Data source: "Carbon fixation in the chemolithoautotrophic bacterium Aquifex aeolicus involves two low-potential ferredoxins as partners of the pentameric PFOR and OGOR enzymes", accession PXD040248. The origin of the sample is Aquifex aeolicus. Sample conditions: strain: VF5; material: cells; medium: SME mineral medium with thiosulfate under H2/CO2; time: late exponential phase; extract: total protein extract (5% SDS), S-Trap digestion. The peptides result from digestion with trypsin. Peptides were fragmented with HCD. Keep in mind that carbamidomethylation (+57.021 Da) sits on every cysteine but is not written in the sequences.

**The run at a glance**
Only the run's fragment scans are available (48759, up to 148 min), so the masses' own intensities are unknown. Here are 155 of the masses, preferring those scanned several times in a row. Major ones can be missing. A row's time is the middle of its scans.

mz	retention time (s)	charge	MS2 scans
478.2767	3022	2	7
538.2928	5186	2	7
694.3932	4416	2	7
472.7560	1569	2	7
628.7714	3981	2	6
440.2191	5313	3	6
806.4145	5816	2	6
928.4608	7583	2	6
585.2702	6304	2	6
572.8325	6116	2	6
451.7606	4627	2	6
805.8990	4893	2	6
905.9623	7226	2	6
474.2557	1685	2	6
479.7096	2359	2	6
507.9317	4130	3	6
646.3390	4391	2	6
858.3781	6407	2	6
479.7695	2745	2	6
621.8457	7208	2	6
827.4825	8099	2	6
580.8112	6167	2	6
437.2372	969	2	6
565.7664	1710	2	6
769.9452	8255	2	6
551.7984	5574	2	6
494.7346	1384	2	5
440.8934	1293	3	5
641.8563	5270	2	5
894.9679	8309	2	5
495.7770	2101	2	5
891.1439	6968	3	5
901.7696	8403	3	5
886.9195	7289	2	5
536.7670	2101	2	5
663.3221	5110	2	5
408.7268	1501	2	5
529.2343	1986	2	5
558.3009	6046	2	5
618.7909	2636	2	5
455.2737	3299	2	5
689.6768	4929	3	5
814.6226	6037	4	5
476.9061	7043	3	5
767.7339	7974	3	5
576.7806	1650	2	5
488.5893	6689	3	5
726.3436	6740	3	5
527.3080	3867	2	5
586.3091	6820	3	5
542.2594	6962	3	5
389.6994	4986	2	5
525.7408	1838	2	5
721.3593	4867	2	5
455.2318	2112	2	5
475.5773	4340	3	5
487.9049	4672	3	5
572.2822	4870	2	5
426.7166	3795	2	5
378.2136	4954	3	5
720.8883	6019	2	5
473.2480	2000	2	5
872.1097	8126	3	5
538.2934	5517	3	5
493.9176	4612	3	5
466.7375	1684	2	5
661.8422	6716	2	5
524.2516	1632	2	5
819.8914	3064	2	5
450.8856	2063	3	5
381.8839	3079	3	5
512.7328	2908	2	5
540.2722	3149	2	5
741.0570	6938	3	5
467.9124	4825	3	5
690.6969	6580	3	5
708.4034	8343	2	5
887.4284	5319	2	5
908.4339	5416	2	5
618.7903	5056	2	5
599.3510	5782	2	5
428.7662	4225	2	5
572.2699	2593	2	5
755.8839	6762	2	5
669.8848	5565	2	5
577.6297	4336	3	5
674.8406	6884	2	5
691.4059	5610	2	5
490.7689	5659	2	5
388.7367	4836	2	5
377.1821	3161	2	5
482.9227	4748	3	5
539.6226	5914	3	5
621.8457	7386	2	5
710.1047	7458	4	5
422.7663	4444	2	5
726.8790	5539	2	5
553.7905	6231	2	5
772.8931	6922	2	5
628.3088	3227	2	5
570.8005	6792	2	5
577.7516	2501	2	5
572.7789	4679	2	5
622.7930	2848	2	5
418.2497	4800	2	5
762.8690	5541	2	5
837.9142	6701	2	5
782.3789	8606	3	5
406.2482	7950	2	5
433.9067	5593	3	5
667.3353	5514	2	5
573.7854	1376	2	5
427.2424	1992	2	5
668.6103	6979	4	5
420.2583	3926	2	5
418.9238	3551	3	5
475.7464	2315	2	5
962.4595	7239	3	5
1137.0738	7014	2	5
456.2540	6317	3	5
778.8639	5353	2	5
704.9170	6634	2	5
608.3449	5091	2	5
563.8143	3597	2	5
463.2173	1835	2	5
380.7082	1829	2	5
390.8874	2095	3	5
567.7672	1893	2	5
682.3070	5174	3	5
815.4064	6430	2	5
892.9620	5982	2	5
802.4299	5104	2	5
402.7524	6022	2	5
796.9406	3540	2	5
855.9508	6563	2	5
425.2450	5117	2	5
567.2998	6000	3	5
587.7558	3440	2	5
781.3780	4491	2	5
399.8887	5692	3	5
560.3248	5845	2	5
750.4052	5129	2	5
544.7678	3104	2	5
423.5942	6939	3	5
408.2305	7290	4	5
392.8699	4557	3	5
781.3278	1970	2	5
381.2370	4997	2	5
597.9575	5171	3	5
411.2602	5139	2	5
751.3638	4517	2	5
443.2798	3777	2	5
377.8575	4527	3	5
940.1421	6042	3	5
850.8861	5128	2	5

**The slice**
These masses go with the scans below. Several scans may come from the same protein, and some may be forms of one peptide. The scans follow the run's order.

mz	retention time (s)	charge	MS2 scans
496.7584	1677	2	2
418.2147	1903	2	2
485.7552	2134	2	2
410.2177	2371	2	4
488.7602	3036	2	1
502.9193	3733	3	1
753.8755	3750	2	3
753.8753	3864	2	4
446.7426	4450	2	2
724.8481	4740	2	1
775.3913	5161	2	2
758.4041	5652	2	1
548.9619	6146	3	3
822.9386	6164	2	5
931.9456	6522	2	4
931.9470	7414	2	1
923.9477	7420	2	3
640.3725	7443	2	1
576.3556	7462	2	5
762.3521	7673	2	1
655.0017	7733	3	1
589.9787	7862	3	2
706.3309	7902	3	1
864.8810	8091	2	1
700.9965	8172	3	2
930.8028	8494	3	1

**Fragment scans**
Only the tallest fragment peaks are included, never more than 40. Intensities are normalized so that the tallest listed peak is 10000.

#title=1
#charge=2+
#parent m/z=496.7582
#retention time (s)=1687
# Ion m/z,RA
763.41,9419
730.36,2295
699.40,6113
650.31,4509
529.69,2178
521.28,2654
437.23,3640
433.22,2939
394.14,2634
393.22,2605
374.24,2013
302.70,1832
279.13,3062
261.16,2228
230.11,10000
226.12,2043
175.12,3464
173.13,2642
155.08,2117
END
Call: TQIEM(ox)LNK (prob. 99%)
What each peak is:
230.11	b2
763.41	y6
699.40	y6-CH4SO
650.31	y5
437.23	y7-H2O 2+
521.28	y4
261.16	y2
374.24	y3

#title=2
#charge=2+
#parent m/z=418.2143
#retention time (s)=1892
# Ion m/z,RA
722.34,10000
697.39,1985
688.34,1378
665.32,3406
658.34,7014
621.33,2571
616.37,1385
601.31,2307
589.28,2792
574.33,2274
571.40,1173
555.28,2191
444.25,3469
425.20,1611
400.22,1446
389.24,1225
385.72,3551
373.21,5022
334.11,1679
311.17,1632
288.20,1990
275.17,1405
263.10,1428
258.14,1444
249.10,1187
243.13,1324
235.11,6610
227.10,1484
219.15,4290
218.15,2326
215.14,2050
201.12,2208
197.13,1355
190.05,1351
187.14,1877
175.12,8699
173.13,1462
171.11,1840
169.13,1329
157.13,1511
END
Call: IGEM(ox)IEK (prob. 95%)
What each peak is:
722.34	y6
658.34	y6-CH4SO
665.32	y5
171.11	b2
258.14	y2-H2O
389.24	y3

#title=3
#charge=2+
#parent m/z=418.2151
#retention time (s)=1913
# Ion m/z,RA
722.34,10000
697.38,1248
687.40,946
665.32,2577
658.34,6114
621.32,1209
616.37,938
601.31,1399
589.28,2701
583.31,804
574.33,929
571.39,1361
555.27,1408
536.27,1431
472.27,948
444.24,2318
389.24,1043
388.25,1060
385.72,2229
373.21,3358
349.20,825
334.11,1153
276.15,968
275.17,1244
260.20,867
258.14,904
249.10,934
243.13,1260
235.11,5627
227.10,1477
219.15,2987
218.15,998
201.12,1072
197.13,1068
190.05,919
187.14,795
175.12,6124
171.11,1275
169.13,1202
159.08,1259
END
Same precursor as scan 2 and at about the same time. Shared peaks include that scan's b2, y3, y5 and y6.
Call: IGEM(ox)IEK (prob. 99%)
What each peak is:
722.34	y6
658.34	y6-CH4SO
665.32	y5
536.27	y4
601.31	y5-CH4SO
171.11	b2
334.11	internal GEM(ox)
389.24	y3
276.15	y2
472.27	y4-CH4SO
258.14	y2-H2O

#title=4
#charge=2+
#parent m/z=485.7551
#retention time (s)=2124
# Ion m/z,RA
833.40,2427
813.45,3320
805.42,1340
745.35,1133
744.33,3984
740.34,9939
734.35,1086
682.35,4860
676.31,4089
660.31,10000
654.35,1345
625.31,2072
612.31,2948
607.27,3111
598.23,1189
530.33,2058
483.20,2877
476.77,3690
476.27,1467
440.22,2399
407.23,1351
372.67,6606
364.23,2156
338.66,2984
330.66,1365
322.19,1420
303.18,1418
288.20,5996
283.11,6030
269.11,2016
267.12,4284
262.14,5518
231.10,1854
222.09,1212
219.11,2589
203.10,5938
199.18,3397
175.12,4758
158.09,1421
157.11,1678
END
Call: LIHMVDDK (prob. 90%)
What each peak is:
372.67	y6 2+
262.14	y2
744.33	y6
199.18	a2
607.27	y5
364.23	b3
Another precursor seems to contribute: RPADLELR [z=2] - y1 175.12, y2 288.20, b4 440.22, y4 530.33, b6 682.35, y7 813.45

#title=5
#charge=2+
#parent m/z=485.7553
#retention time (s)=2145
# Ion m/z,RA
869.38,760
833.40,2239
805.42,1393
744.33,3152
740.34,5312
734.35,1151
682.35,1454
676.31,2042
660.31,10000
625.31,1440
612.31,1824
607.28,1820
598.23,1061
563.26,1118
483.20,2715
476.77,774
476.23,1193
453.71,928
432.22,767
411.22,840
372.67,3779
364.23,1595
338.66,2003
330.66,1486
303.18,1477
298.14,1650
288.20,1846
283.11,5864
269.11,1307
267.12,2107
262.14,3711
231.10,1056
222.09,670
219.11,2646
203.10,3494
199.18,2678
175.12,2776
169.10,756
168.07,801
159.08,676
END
The same precursor as scan 4 and at about the same time. The peaks in common include scan 4's b3, y2, y5, y6 and y6 2+.
Call: LIHMVDDK (prob. 99%)
What each peak is:
372.67	y6 2+
262.14	y2
744.33	y6
483.20	internal HMVD
199.18	a2
607.28	y5
364.23	b3
476.23	y4

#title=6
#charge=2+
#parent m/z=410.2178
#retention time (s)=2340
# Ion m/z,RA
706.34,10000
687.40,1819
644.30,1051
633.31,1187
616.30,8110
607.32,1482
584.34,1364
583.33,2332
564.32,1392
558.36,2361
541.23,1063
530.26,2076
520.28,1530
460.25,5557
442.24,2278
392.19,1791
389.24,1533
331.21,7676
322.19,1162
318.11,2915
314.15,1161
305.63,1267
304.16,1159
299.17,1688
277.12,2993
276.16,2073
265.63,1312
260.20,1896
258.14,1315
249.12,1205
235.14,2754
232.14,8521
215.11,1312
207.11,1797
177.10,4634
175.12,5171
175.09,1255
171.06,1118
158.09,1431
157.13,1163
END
Relative to scan 3, this peptide measures about 15.99 Da lighter. Recurring here: scan 3's y2 and y3. Shifted by that mass: that scan's y4 to 520.28, y6 to 706.34.
Call: IGEMIEK (prob. 99%)
What each peak is:
706.34	y6
276.16	y2
389.24	y3
520.28	y4
258.14	y2-H2O

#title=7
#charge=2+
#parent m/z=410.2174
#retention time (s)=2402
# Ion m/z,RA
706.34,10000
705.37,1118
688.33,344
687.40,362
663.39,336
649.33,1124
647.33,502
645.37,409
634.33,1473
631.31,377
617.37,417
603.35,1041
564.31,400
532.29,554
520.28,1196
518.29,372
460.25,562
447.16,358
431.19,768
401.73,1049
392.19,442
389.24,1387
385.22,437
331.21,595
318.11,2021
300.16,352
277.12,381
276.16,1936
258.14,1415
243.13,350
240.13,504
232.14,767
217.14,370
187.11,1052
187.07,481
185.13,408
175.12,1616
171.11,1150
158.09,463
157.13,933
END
The same precursor as scan 6. Shared peaks include scan 6's y2, y3, y4 and y6.
Call: IGEMIEK (prob. 99%)
What each peak is:
706.34	y6
318.11	internal GEM
276.16	y2
258.14	y2-H2O
389.24	y3
520.28	y4
171.11	b2
649.33	y5
431.19	b4
187.07	internal GE
631.31	y5-H2O
300.16	b3
243.13	internal IE
688.33	y6-H2O

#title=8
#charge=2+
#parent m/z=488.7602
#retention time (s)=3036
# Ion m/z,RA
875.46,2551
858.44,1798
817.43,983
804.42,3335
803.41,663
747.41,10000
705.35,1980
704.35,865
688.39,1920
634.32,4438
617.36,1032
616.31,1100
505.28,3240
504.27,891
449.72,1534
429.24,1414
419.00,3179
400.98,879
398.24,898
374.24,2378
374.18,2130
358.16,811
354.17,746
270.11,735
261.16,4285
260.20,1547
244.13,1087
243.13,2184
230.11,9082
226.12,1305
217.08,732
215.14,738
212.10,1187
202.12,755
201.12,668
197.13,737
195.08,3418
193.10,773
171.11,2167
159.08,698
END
Relative to scan 1, the neutral mass is about 16.00 Da lighter. Recurring here: that scan's b2, y2 and y3. Shifted by that mass: that scan's y4 to 505.28, y5 to 634.32, y6 to 747.41.
Call: TQIEMLNK (prob. 99%)
What each peak is:
747.41	y6
230.11	b2
634.32	y5
261.16	y2
505.28	y4
374.24	y3
243.13	internal IE
374.18	internal IEM
858.44	y7-NH3
212.10	b2-H2O
616.31	y5-H2O
244.13	y2-NH3
202.12	a2
215.14	internal IE-CO

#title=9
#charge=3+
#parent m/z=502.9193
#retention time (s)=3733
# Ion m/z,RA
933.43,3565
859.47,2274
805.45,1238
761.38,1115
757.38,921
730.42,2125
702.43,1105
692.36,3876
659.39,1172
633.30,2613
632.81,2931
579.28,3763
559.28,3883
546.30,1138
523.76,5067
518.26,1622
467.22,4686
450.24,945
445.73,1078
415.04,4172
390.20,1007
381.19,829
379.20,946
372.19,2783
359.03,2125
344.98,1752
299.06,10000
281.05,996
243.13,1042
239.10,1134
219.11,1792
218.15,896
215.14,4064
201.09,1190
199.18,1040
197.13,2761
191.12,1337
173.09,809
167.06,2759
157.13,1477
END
Call: EIFAIGDKDGENAK (prob. 99%)
What each peak is:
523.76	b10 2+
467.22	y9 2+
215.14	a2
559.28	y11 2+
579.28	b11-H2O 2+
933.43	y9
632.81	y12 2+
372.19	b3-H2O
219.11	internal FA
518.26	y5
191.12	internal FA-CO
761.38	y7
243.13	b2
390.20	b3
218.15	y2
381.19	y7 2+
Another precursor seems to contribute: RLFELAEK [z=2] - b4 546.30, b5 659.39, b6 730.42, b7 859.47

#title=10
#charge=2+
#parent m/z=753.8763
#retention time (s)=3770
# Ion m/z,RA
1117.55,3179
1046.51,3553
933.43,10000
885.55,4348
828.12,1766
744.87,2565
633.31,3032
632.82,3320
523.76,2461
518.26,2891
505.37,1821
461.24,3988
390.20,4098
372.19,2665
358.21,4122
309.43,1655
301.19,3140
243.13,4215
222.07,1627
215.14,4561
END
The same neutral mass as scan 9, at another charge. The peaks in common include scan 9's b2, b3, b10 2+, y5, y9 and y12 2+.
Call: EIFAIGDKDGENAK (prob. 90%)
What each peak is:
933.43	y9
215.14	a2
243.13	b2
390.20	b3
461.24	b4
1046.51	b10
632.82	y12 2+
1117.55	y11
518.26	y5
372.19	b3-H2O
744.87	precursor-H2O 2+
523.76	b10 2+

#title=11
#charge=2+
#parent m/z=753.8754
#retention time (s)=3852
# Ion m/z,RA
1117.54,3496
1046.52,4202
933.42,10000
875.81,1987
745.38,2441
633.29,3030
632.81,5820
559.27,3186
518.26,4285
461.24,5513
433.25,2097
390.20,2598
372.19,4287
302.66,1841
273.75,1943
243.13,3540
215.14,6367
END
Same neutral mass as scan 9, at another charge, but 2 min later. Shared peaks include that scan's b2, b3, y5, y9, y11 2+ and y12 2+.
Call: EIFAIGDKDGENAK (prob. 99%)
What each peak is:
933.42	y9
215.14	a2
632.81	y12 2+
461.24	b4
372.19	b3-H2O
518.26	y5
1046.52	b10
243.13	b2
1117.54	y11
559.27	y11 2+
633.29	y6
390.20	b3
745.38	precursor-NH3 2+
433.25	a4

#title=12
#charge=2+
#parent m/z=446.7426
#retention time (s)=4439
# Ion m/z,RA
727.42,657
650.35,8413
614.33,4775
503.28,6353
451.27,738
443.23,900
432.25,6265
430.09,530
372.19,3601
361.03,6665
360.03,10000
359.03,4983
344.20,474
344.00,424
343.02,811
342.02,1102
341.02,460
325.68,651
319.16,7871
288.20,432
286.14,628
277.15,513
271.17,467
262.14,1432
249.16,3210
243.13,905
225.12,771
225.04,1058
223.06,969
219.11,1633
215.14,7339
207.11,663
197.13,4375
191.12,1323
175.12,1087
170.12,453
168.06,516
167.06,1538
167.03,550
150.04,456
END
Relative to scan 9, this peptide measures about 614.27 Da lighter. The peaks in common include that scan's b2. Moved by the same mass, divided by the ion's charge: that scan's y9 to 319.16 (y3 here), y12 2+ to 325.68 (y6 2+ here).
Call: EIFAIGDK (prob. 99%)
What each peak is:
650.35	y6
319.16	y3
215.14	a2
503.28	y5
432.25	y4
372.19	b3-H2O
219.11	internal FA
262.14	y2
191.12	internal FA-CO
243.13	b2
443.23	b4-H2O
225.12	b2-H2O
325.68	y6 2+
286.14	internal IGD

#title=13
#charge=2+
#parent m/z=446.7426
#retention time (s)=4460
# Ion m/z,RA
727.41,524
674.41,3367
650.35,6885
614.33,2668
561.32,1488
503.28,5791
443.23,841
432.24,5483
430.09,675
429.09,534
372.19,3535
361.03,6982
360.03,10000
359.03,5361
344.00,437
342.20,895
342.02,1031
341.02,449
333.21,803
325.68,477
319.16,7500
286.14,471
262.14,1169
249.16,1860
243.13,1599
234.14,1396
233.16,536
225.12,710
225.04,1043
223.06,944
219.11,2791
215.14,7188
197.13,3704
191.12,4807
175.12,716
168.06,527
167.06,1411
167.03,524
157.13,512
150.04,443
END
Same precursor as scan 12 and at about the same time. Shared peaks include scan 12's b2, y2, y3, y4, y5, y6 and y6 2+.
Call: EIFAIGDK (prob. 99%)
What each peak is:
319.16	y3
215.14	a2
650.35	y6
503.28	y5
432.24	y4
191.12	internal FA-CO
372.19	b3-H2O
219.11	internal FA
243.13	b2
262.14	y2
443.23	b4-H2O
225.12	b2-H2O
325.68	y6 2+
286.14	internal IGD

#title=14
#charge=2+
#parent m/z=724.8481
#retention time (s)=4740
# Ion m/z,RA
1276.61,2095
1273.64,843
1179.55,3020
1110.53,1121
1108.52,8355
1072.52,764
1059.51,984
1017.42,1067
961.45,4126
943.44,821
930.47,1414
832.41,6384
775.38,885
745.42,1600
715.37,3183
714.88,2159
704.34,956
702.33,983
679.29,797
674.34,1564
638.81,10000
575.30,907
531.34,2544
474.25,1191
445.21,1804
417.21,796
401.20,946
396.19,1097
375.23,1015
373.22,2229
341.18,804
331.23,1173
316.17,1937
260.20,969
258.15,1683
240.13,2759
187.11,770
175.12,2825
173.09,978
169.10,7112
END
Call: ATPAFEGAEEDAIK (prob. 99%)
What each peak is:
638.81	y12 2+
1108.52	y10
169.10	internal PA
832.41	y8
961.45	y9
1179.55	y11
1276.61	y12
316.17	internal PAF
445.21	internal PAFE
331.23	y3
173.09	b2
260.20	y2
704.34	y6
575.30	y5
775.38	y7
943.44	y9-H2O
341.18	b4
417.21	internal TPAF

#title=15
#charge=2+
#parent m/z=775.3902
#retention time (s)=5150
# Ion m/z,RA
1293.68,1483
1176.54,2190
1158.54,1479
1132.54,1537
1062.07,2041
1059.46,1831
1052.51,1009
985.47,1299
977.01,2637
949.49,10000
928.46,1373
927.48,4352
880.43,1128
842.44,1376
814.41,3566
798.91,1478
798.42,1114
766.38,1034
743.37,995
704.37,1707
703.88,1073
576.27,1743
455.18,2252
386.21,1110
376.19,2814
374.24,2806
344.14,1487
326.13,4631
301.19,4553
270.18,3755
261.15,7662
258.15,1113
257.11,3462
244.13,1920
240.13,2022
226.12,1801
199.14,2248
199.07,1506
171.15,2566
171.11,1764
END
Call: unassigned

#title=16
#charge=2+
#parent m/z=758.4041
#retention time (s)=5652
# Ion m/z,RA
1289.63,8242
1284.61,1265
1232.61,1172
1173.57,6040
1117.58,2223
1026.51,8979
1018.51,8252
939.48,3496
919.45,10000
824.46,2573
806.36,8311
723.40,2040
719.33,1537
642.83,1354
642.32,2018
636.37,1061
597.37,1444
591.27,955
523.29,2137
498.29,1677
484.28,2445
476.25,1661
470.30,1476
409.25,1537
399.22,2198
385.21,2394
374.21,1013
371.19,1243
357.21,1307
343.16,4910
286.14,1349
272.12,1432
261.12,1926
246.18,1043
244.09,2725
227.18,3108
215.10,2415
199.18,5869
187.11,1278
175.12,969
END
Call: ILGDVVISQDTAER (prob. 99%)
What each peak is:
919.45	y8
806.36	y7
1018.51	y9
1289.63	y12
199.18	a2
227.18	b2
244.09	internal QD
385.21	internal LGDV
1117.58	y10
399.22	b4
498.29	b5
476.25	y4
719.33	y6
597.37	b6
272.12	internal GDV
286.14	internal LGD
371.19	internal GDVV
1232.61	y11
175.12	y1
591.27	y5
Another precursor seems to contribute: VDQFSDTSLNYVK [z=2] - b2 215.10, y2 246.18, b3 343.16, y3 409.25, y4 523.29, y5 636.37, y6 723.40, y7 824.46, y8 939.48, y9 1026.51, y10 1173.57

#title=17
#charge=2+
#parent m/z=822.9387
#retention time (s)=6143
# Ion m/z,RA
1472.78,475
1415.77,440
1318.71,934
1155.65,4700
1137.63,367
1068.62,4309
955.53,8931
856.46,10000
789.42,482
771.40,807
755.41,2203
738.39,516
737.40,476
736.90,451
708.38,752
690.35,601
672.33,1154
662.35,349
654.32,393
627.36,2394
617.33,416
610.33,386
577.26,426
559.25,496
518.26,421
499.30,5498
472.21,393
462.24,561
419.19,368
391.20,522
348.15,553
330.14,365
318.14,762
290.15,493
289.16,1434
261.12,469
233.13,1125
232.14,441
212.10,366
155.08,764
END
Call: ATGPYSLVTQQPLGGR (prob. 99%)
What each peak is:
856.46	y8
955.53	y9
499.30	y5
1155.65	y11
1068.62	y10
627.36	y6
755.41	y7
289.16	y3
672.33	b7-H2O
233.13	internal PY-CO
1318.71	y12
771.40	b8-H2O
155.08	b2-H2O
318.14	internal GPY
708.38	y13 2+
690.35	b7
348.15	internal PYS
738.39	y7-NH3
559.25	b6-H2O
789.42	b8
737.40	y14 2+ isotope
1472.78	y14
261.12	internal PY
736.90	y14 2+
232.14	y2
1415.77	y13
577.26	b6
472.21	b5-H2O
610.33	y6-NH3
419.19	internal TGPY
1137.63	y11-H2O
212.10	b3-H2O
330.14	internal PYS-H2O
662.35	a7

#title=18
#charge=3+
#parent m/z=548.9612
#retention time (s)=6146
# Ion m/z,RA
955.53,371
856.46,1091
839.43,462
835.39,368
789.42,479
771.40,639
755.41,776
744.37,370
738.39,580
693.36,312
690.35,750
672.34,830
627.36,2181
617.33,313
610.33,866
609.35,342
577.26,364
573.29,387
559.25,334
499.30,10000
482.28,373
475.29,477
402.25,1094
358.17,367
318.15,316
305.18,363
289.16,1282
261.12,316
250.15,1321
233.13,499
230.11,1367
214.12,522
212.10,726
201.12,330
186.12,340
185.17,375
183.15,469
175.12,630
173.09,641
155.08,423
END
Same neutral mass as scan 17, in a different charge state and at about the same time. The peaks in common include that scan's b7, b8, y3, y5, y6, y7, y8 and y9.
Call: ATGPYSLVTQQPLGGR (prob. 99%)
What each peak is:
499.30	y5
627.36	y6
230.11	b3
250.15	y5 2+
289.16	y3
402.25	y4
856.46	y8
610.33	y6-NH3
672.34	b7-H2O
755.41	y7
690.35	b7
212.10	b3-H2O
173.09	b2
771.40	b8-H2O
175.12	y1
738.39	y7-NH3
233.13	internal PY-CO
789.42	b8
839.43	y8-NH3
155.08	b2-H2O
482.28	y5-NH3
955.53	y9
358.17	internal TQQ
577.26	b6
559.25	b6-H2O
201.12	internal SL
261.12	internal PY
318.15	internal GPY

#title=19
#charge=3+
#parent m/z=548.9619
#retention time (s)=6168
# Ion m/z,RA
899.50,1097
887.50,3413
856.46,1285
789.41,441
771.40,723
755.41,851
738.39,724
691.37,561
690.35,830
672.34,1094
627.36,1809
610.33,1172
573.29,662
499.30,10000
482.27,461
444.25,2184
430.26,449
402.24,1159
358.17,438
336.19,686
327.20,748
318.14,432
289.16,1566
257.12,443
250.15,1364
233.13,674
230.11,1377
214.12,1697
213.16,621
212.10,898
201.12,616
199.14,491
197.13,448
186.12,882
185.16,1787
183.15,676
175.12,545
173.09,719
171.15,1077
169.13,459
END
Same neutral mass as scan 17, in a different charge state and at about the same time. The peaks in common include that scan's b7, b8, y3, y5, y6, y7 and y8.
Call: ATGPYSLVTQQPLGGR (prob. 99%)
What each peak is:
499.30	y5
627.36	y6
185.16	internal LV-CO
289.16	y3
230.11	b3
250.15	y5 2+
856.46	y8
610.33	y6-NH3
402.24	y4
212.10	b3-H2O
755.41	y7
690.35	b7
738.39	y7-NH3
771.40	b8-H2O
173.09	b2
213.16	internal LV
201.12	internal SL
175.12	y1
482.27	y5-NH3
257.12	internal QQ
789.41	b8
358.17	internal TQQ
318.14	internal GPY

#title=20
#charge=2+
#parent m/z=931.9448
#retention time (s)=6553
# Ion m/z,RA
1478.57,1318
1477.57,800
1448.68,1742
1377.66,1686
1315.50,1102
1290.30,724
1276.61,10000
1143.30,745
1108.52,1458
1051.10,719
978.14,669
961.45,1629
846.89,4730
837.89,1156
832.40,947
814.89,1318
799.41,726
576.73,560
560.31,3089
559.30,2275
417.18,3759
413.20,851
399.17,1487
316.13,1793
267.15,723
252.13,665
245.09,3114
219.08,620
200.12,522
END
Against scan 14, the neutral mass is about 414.19 Da heavier. Recurring here: that scan's y8, y9, y10 and y12.
Call: GIPM(ox)ATPAFEGAEEDAIK (prob. 90%)
What each peak is:
1276.61	y12
846.89	y16 2+
417.18	internal PM(ox)AT
245.09	internal PM(ox)
316.13	internal PM(ox)A
1448.68	y14
1377.66	y13
961.45	y9
1108.52	y10
814.89	y16-CH4SO 2+
837.89	y16-H2O 2+
832.40	y8
219.08	internal M(ox)A

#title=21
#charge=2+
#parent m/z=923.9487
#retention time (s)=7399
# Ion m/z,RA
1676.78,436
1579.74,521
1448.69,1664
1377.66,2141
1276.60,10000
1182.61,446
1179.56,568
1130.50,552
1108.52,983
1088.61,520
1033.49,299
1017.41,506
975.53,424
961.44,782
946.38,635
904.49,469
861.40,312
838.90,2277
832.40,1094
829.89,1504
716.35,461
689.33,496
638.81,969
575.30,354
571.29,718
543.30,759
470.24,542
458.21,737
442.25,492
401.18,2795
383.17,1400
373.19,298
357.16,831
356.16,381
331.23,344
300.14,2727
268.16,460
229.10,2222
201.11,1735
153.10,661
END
Relative to scan 20, the neutral mass is about 15.99 Da lighter. Recurring here: scan 20's y8, y9, y10, y12, y13 and y14. Shifted by that mass, divided by the ion's charge: scan 20's y16 2+ to 838.90.
Call: GIPMATPAFEGAEEDAIK (prob. 99%)
What each peak is:
1276.60	y12
401.18	internal PMAT
300.14	internal PMA
838.90	y16 2+
229.10	internal PM
1377.66	y13
201.11	internal PM-CO
1448.69	y14
829.89	y16-H2O 2+
832.40	y8
1108.52	y10
638.81	y12 2+
961.44	y9
543.30	a6
571.29	b6
153.10	b2-H2O
1179.56	y11
470.24	b5
1579.74	y15
689.33	y13 2+
442.25	a5
716.35	y14-NH3 2+
268.16	b3
1676.78	y16
575.30	y5
331.23	y3

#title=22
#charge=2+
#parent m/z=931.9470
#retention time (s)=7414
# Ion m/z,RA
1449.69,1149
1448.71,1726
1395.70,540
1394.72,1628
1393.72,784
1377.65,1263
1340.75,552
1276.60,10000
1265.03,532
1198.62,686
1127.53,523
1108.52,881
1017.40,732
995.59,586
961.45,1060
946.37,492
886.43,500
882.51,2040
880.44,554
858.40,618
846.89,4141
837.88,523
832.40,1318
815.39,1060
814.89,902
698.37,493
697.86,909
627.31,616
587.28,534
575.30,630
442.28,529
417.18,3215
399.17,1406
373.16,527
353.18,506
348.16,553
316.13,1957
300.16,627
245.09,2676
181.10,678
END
The same precursor as scan 20, but 14 min later. The peaks in common include scan 20's y8, y9, y10, y12, y13, y14 and y16 2+.
Call: GIPM(ox)ATPAFEGAEEDAIK (prob. 90%)
What each peak is:
1276.60	y12
846.89	y16 2+
417.18	internal PM(ox)AT
245.09	internal PM(ox)
316.13	internal PM(ox)A
1448.71	y14
832.40	y8
1377.65	y13
815.39	y16-CH4SO 2+ isotope
961.45	y9
814.89	y16-CH4SO 2+
1108.52	y10
575.30	y5
300.16	internal DAI
348.16	internal AFE
587.28	b6
837.88	y16-H2O 2+

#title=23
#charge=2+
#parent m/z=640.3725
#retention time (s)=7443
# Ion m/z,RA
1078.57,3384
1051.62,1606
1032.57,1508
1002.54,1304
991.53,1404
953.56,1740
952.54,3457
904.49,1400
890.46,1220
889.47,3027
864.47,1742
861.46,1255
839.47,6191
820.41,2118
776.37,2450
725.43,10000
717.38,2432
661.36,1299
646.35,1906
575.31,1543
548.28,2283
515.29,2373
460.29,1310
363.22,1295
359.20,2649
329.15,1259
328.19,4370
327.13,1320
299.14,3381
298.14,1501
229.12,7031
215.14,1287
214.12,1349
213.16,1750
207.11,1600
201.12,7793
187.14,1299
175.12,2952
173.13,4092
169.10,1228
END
Call: DIVLNPLGVPSR (prob. 99%)
What each peak is:
725.43	y7
201.12	a2
229.12	b2
839.47	y8
328.19	b3
175.12	y1
359.20	y3
515.29	y5
213.16	internal IV
1051.62	y10
363.22	y7 2+

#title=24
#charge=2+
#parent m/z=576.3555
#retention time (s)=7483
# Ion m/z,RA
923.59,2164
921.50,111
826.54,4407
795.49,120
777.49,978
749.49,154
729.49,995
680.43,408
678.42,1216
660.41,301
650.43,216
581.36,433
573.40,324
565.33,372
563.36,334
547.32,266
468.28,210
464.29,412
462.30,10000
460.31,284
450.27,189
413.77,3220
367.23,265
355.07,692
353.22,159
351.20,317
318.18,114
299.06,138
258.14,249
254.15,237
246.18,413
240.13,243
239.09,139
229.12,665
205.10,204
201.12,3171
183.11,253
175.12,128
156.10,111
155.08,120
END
Call: DLPPGVITLVK (prob. 99%)
What each peak is:
462.30	y9 2+
826.54	y8
413.77	y8 2+
201.12	a2
923.59	y9
729.49	y7
229.12	b2
581.36	internal PGVITL
246.18	y2
464.29	internal PPGVI
565.33	internal PPGVIT
573.40	y5
351.20	internal PPGV
460.31	y4
367.23	internal PGVI
254.15	internal PGV
468.28	internal PGVIT
155.08	internal PG

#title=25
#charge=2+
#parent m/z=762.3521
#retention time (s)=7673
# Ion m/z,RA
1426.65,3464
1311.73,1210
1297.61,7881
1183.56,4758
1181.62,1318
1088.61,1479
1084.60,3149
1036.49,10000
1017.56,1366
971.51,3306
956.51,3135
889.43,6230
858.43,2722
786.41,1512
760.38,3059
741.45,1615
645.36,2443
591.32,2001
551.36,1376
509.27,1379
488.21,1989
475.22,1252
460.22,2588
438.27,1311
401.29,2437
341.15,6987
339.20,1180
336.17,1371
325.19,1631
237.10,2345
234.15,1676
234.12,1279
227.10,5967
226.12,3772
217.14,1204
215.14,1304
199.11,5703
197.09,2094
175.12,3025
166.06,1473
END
Call: PENFFEDEDLIR (prob. 99%)
What each peak is:
1036.49	y8
1297.61	y10
341.15	b3
889.43	y7
227.10	b2
199.11	a2
1183.56	y9
1426.65	y11
760.38	y6
175.12	y1
460.22	a4
645.36	y5
401.29	y3
488.21	b4

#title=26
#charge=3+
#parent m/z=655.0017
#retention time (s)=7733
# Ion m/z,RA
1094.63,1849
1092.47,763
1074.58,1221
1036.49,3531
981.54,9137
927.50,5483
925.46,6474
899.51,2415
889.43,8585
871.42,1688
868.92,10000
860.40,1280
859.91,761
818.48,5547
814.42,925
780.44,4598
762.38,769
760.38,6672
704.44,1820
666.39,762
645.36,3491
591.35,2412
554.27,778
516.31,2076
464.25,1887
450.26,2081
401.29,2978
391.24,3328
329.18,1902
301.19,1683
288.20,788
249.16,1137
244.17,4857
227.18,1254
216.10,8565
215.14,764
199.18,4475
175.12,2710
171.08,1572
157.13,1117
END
Compared with scan 25, the neutral mass is about 439.29 Da heavier. Shared peaks include that scan's y1, y3, y5, y6, y7 and y8. Shifted by that mass: that scan's b2 to 666.39 (b6 here), b3 to 780.44 (b7 here), b4 to 927.50 (b8 here).
Call: ILGRPENFFEDEDLIR (prob. 99%)
What each peak is:
868.92	y14 2+
889.43	y7
760.38	y6
925.46	y15 2+
927.50	b8
780.44	b7
199.18	a2
1036.49	y8
645.36	y5
401.29	y3
175.12	y1
899.51	a8
516.31	y4
464.25	b8 2+
871.42	y7-H2O
860.40	y14-NH3 2+
227.18	b2
1074.58	b9
288.20	y2
666.39	b6
859.91	y14-H2O 2+

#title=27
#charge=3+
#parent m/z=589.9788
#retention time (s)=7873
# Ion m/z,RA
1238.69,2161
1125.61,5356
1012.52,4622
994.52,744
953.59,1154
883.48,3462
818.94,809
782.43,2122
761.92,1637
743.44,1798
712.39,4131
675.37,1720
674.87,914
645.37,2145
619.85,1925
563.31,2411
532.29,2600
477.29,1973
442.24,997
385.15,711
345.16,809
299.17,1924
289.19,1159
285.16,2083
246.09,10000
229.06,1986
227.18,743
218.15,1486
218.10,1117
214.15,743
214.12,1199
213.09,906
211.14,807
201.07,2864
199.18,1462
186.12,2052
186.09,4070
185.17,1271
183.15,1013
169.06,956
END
Call: MNVGQILETHLGWAAK (prob. 99%)
What each peak is:
246.09	b2
1125.61	y10
1012.52	y9
712.39	y13 2+
186.09	internal GQ
883.48	y8
532.29	y5
563.31	y10 2+
1238.69	y11
645.37	y6
782.43	y7
285.16	internal VGQ
186.12	internal NV-CO
229.06	b2-NH3
619.85	y11 2+
299.17	internal GQI
675.37	y12-NH3 2+
761.92	y14 2+
218.15	y2
199.18	internal IL-CO
214.12	internal NV
289.19	y3
218.10	a2
442.24	y8 2+
674.87	y12-H2O 2+
345.16	b3
818.94	y15 2+
227.18	internal IL
385.15	b4-NH3

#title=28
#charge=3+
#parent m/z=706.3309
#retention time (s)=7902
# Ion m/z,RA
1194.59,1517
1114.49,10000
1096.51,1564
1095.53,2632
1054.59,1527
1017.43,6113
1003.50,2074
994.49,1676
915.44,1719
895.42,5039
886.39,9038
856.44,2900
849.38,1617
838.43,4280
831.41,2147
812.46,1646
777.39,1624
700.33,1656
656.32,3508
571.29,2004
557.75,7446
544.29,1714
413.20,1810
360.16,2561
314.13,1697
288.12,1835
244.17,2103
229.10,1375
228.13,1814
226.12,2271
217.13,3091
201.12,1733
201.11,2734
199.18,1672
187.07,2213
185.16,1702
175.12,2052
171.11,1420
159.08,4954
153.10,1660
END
Call: DKPTDVLSFPMGEEFGGYK (prob. 90%)
What each peak is:
1114.49	y10
886.39	y8
557.75	y10 2+
1017.43	y9
895.42	b17-H2O 2+
159.08	internal GE-CO
838.43	b8-H2O
656.32	b6
856.44	b8
201.11	internal PM-CO
226.12	b2-H2O
187.07	internal GE
1003.50	b9
571.29	y5
413.20	internal PTDV
201.12	internal LS
314.13	internal PTD
700.33	y6
229.10	internal PM

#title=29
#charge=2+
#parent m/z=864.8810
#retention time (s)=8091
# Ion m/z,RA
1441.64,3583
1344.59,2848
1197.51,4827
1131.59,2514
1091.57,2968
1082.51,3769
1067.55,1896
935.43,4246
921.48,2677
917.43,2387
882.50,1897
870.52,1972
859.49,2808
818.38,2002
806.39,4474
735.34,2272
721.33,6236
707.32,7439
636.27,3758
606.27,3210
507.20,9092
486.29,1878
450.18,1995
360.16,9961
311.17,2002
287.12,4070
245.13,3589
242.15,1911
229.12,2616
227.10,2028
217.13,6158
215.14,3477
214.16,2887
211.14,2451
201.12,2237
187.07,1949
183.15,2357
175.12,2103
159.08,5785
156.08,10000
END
Call: TGEPFDFEVTVGYMH (prob. 99%)
What each peak is:
156.08	y1
360.16	internal PFD
507.20	y4
707.32	y6
721.33	y12 2+
217.13	internal PF-CO
159.08	b2
806.39	y7
935.43	y8
287.12	y2
1082.51	y9
636.27	internal PFDFE
245.13	internal PF
1441.64	y12
606.27	y5
1344.59	y11
229.12	internal EV
917.43	y8-H2O
735.34	internal PFDFEV
201.12	internal VT
227.10	internal EP
450.18	y3
187.07	internal GE

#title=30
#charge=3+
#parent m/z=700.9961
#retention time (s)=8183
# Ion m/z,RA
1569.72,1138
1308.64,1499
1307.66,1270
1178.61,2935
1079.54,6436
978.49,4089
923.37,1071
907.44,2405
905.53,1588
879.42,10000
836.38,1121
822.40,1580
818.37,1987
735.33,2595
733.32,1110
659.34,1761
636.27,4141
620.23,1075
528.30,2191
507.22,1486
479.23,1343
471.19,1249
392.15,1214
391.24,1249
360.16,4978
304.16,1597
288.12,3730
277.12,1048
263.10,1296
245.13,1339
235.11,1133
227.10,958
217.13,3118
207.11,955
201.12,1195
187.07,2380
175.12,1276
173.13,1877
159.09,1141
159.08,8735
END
Compared with scan 29, the neutral mass is about 372.22 Da heavier. Shared peaks include that scan's b2. Shifted by that mass: that scan's y1 to 528.30 (y4 here), y2 to 659.34 (y5 here), y3 to 822.40 (y6 here), y4 to 879.42 (y7 here), y5 to 978.49 (y8 here).
Call: TGEPFDFEVTVGYMHMLK (prob. 99%)
What each peak is:
879.42	y7
159.08	b2
1079.54	y9
360.16	internal PFD
636.27	internal PFDFE
978.49	y8
288.12	b3
217.13	internal PF-CO
1178.61	y10
735.33	internal PFDFEV
907.44	y15 2+
187.07	internal GE
528.30	y4
173.13	internal VT-CO
659.34	y5
822.40	y6
507.22	internal PFDF
245.13	internal PF
263.10	internal FD
1307.66	y11
391.24	y3
392.15	internal DFE
201.12	internal VT
235.11	internal FD-CO
923.37	b8
277.12	internal FE
227.10	internal EP

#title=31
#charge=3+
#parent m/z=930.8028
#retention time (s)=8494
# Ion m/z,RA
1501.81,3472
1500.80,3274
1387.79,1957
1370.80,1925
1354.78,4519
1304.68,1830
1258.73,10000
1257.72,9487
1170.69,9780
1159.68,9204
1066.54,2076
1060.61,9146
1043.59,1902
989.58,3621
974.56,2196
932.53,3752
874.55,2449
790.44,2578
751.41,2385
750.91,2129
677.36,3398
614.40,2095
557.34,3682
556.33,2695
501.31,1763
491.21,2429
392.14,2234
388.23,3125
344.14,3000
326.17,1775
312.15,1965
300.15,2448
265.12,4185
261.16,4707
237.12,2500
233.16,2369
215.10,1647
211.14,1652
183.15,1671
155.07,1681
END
Call: LGEMEVWALEAHGAAYTLQEMLTVK (prob. 60%)
What each peak is:
300.15	b3
1066.54	y19 2+

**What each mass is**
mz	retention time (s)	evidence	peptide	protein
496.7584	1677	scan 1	TQIEM(ox)LNK	rpoB
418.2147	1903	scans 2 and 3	IGEM(ox)IEK	rpoB
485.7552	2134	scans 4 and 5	LIHMVDDK	rpoB
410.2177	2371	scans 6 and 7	IGEMIEK	rpoB
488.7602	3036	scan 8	TQIEMLNK	rpoB
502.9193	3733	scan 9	EIFAIGDKDGENAK	rpoB
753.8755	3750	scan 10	EIFAIGDKDGENAK	rpoB
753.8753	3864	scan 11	EIFAIGDKDGENAK	rpoB
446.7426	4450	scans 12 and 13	EIFAIGDK	rpoB
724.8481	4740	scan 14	ATPAFEGAEEDAIK	rpoB
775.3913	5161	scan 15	unknown	-
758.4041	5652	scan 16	ILGDVVISQDTAER	ybeY
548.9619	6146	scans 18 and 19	ATGPYSLVTQQPLGGR	rpoB
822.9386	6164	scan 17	ATGPYSLVTQQPLGGR	rpoB
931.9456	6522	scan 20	GIPM(ox)ATPAFEGAEEDAIK	rpoB
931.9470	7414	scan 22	GIPM(ox)ATPAFEGAEEDAIK	rpoB
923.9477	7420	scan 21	GIPMATPAFEGAEEDAIK	rpoB
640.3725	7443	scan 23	DIVLNPLGVPSR	rpoB
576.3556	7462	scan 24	DLPPGVITLVK	rpoB
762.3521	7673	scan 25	PENFFEDEDLIR	rpoB
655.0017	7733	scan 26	ILGRPENFFEDEDLIR	rpoB
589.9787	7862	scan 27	MNVGQILETHLGWAAK	rpoB
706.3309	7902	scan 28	DKPTDVLSFPMGEEFGGYK	ybeY
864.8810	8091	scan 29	TGEPFDFEVTVGYMH	rpoB
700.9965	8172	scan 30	TGEPFDFEVTVGYMHMLK	rpoB
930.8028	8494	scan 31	LGEMEVWALEAHGAAYTLQEMLTVK (uncertain)	rpoB, if the peptide is right

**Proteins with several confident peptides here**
- Scans 1, 2, 3, 4, 5, 6, 7, 8, 9, 10, 11, 12, 13, 14, 17, 18, 19, 20, 21, 22, 23, 24, 25, 26, 27, 29 and 30: 15 peptides of DNA-directed RNA polymerase subunit beta (rpoB, O67762). These scans cover residues 1098-1113, 1124-1131, 1145-1155, 1199-1226, 1232-1238, 1251-1264, 1289-1306, 1327-1352 and 1357-1372 of its 1468 residues. Scan 31 may belong here too.
- Scans 16 and 28: 2 peptides of Endoribonuclease YbeY (ybeY, O67367). These scans cover residues 64-96 of its 150 residues.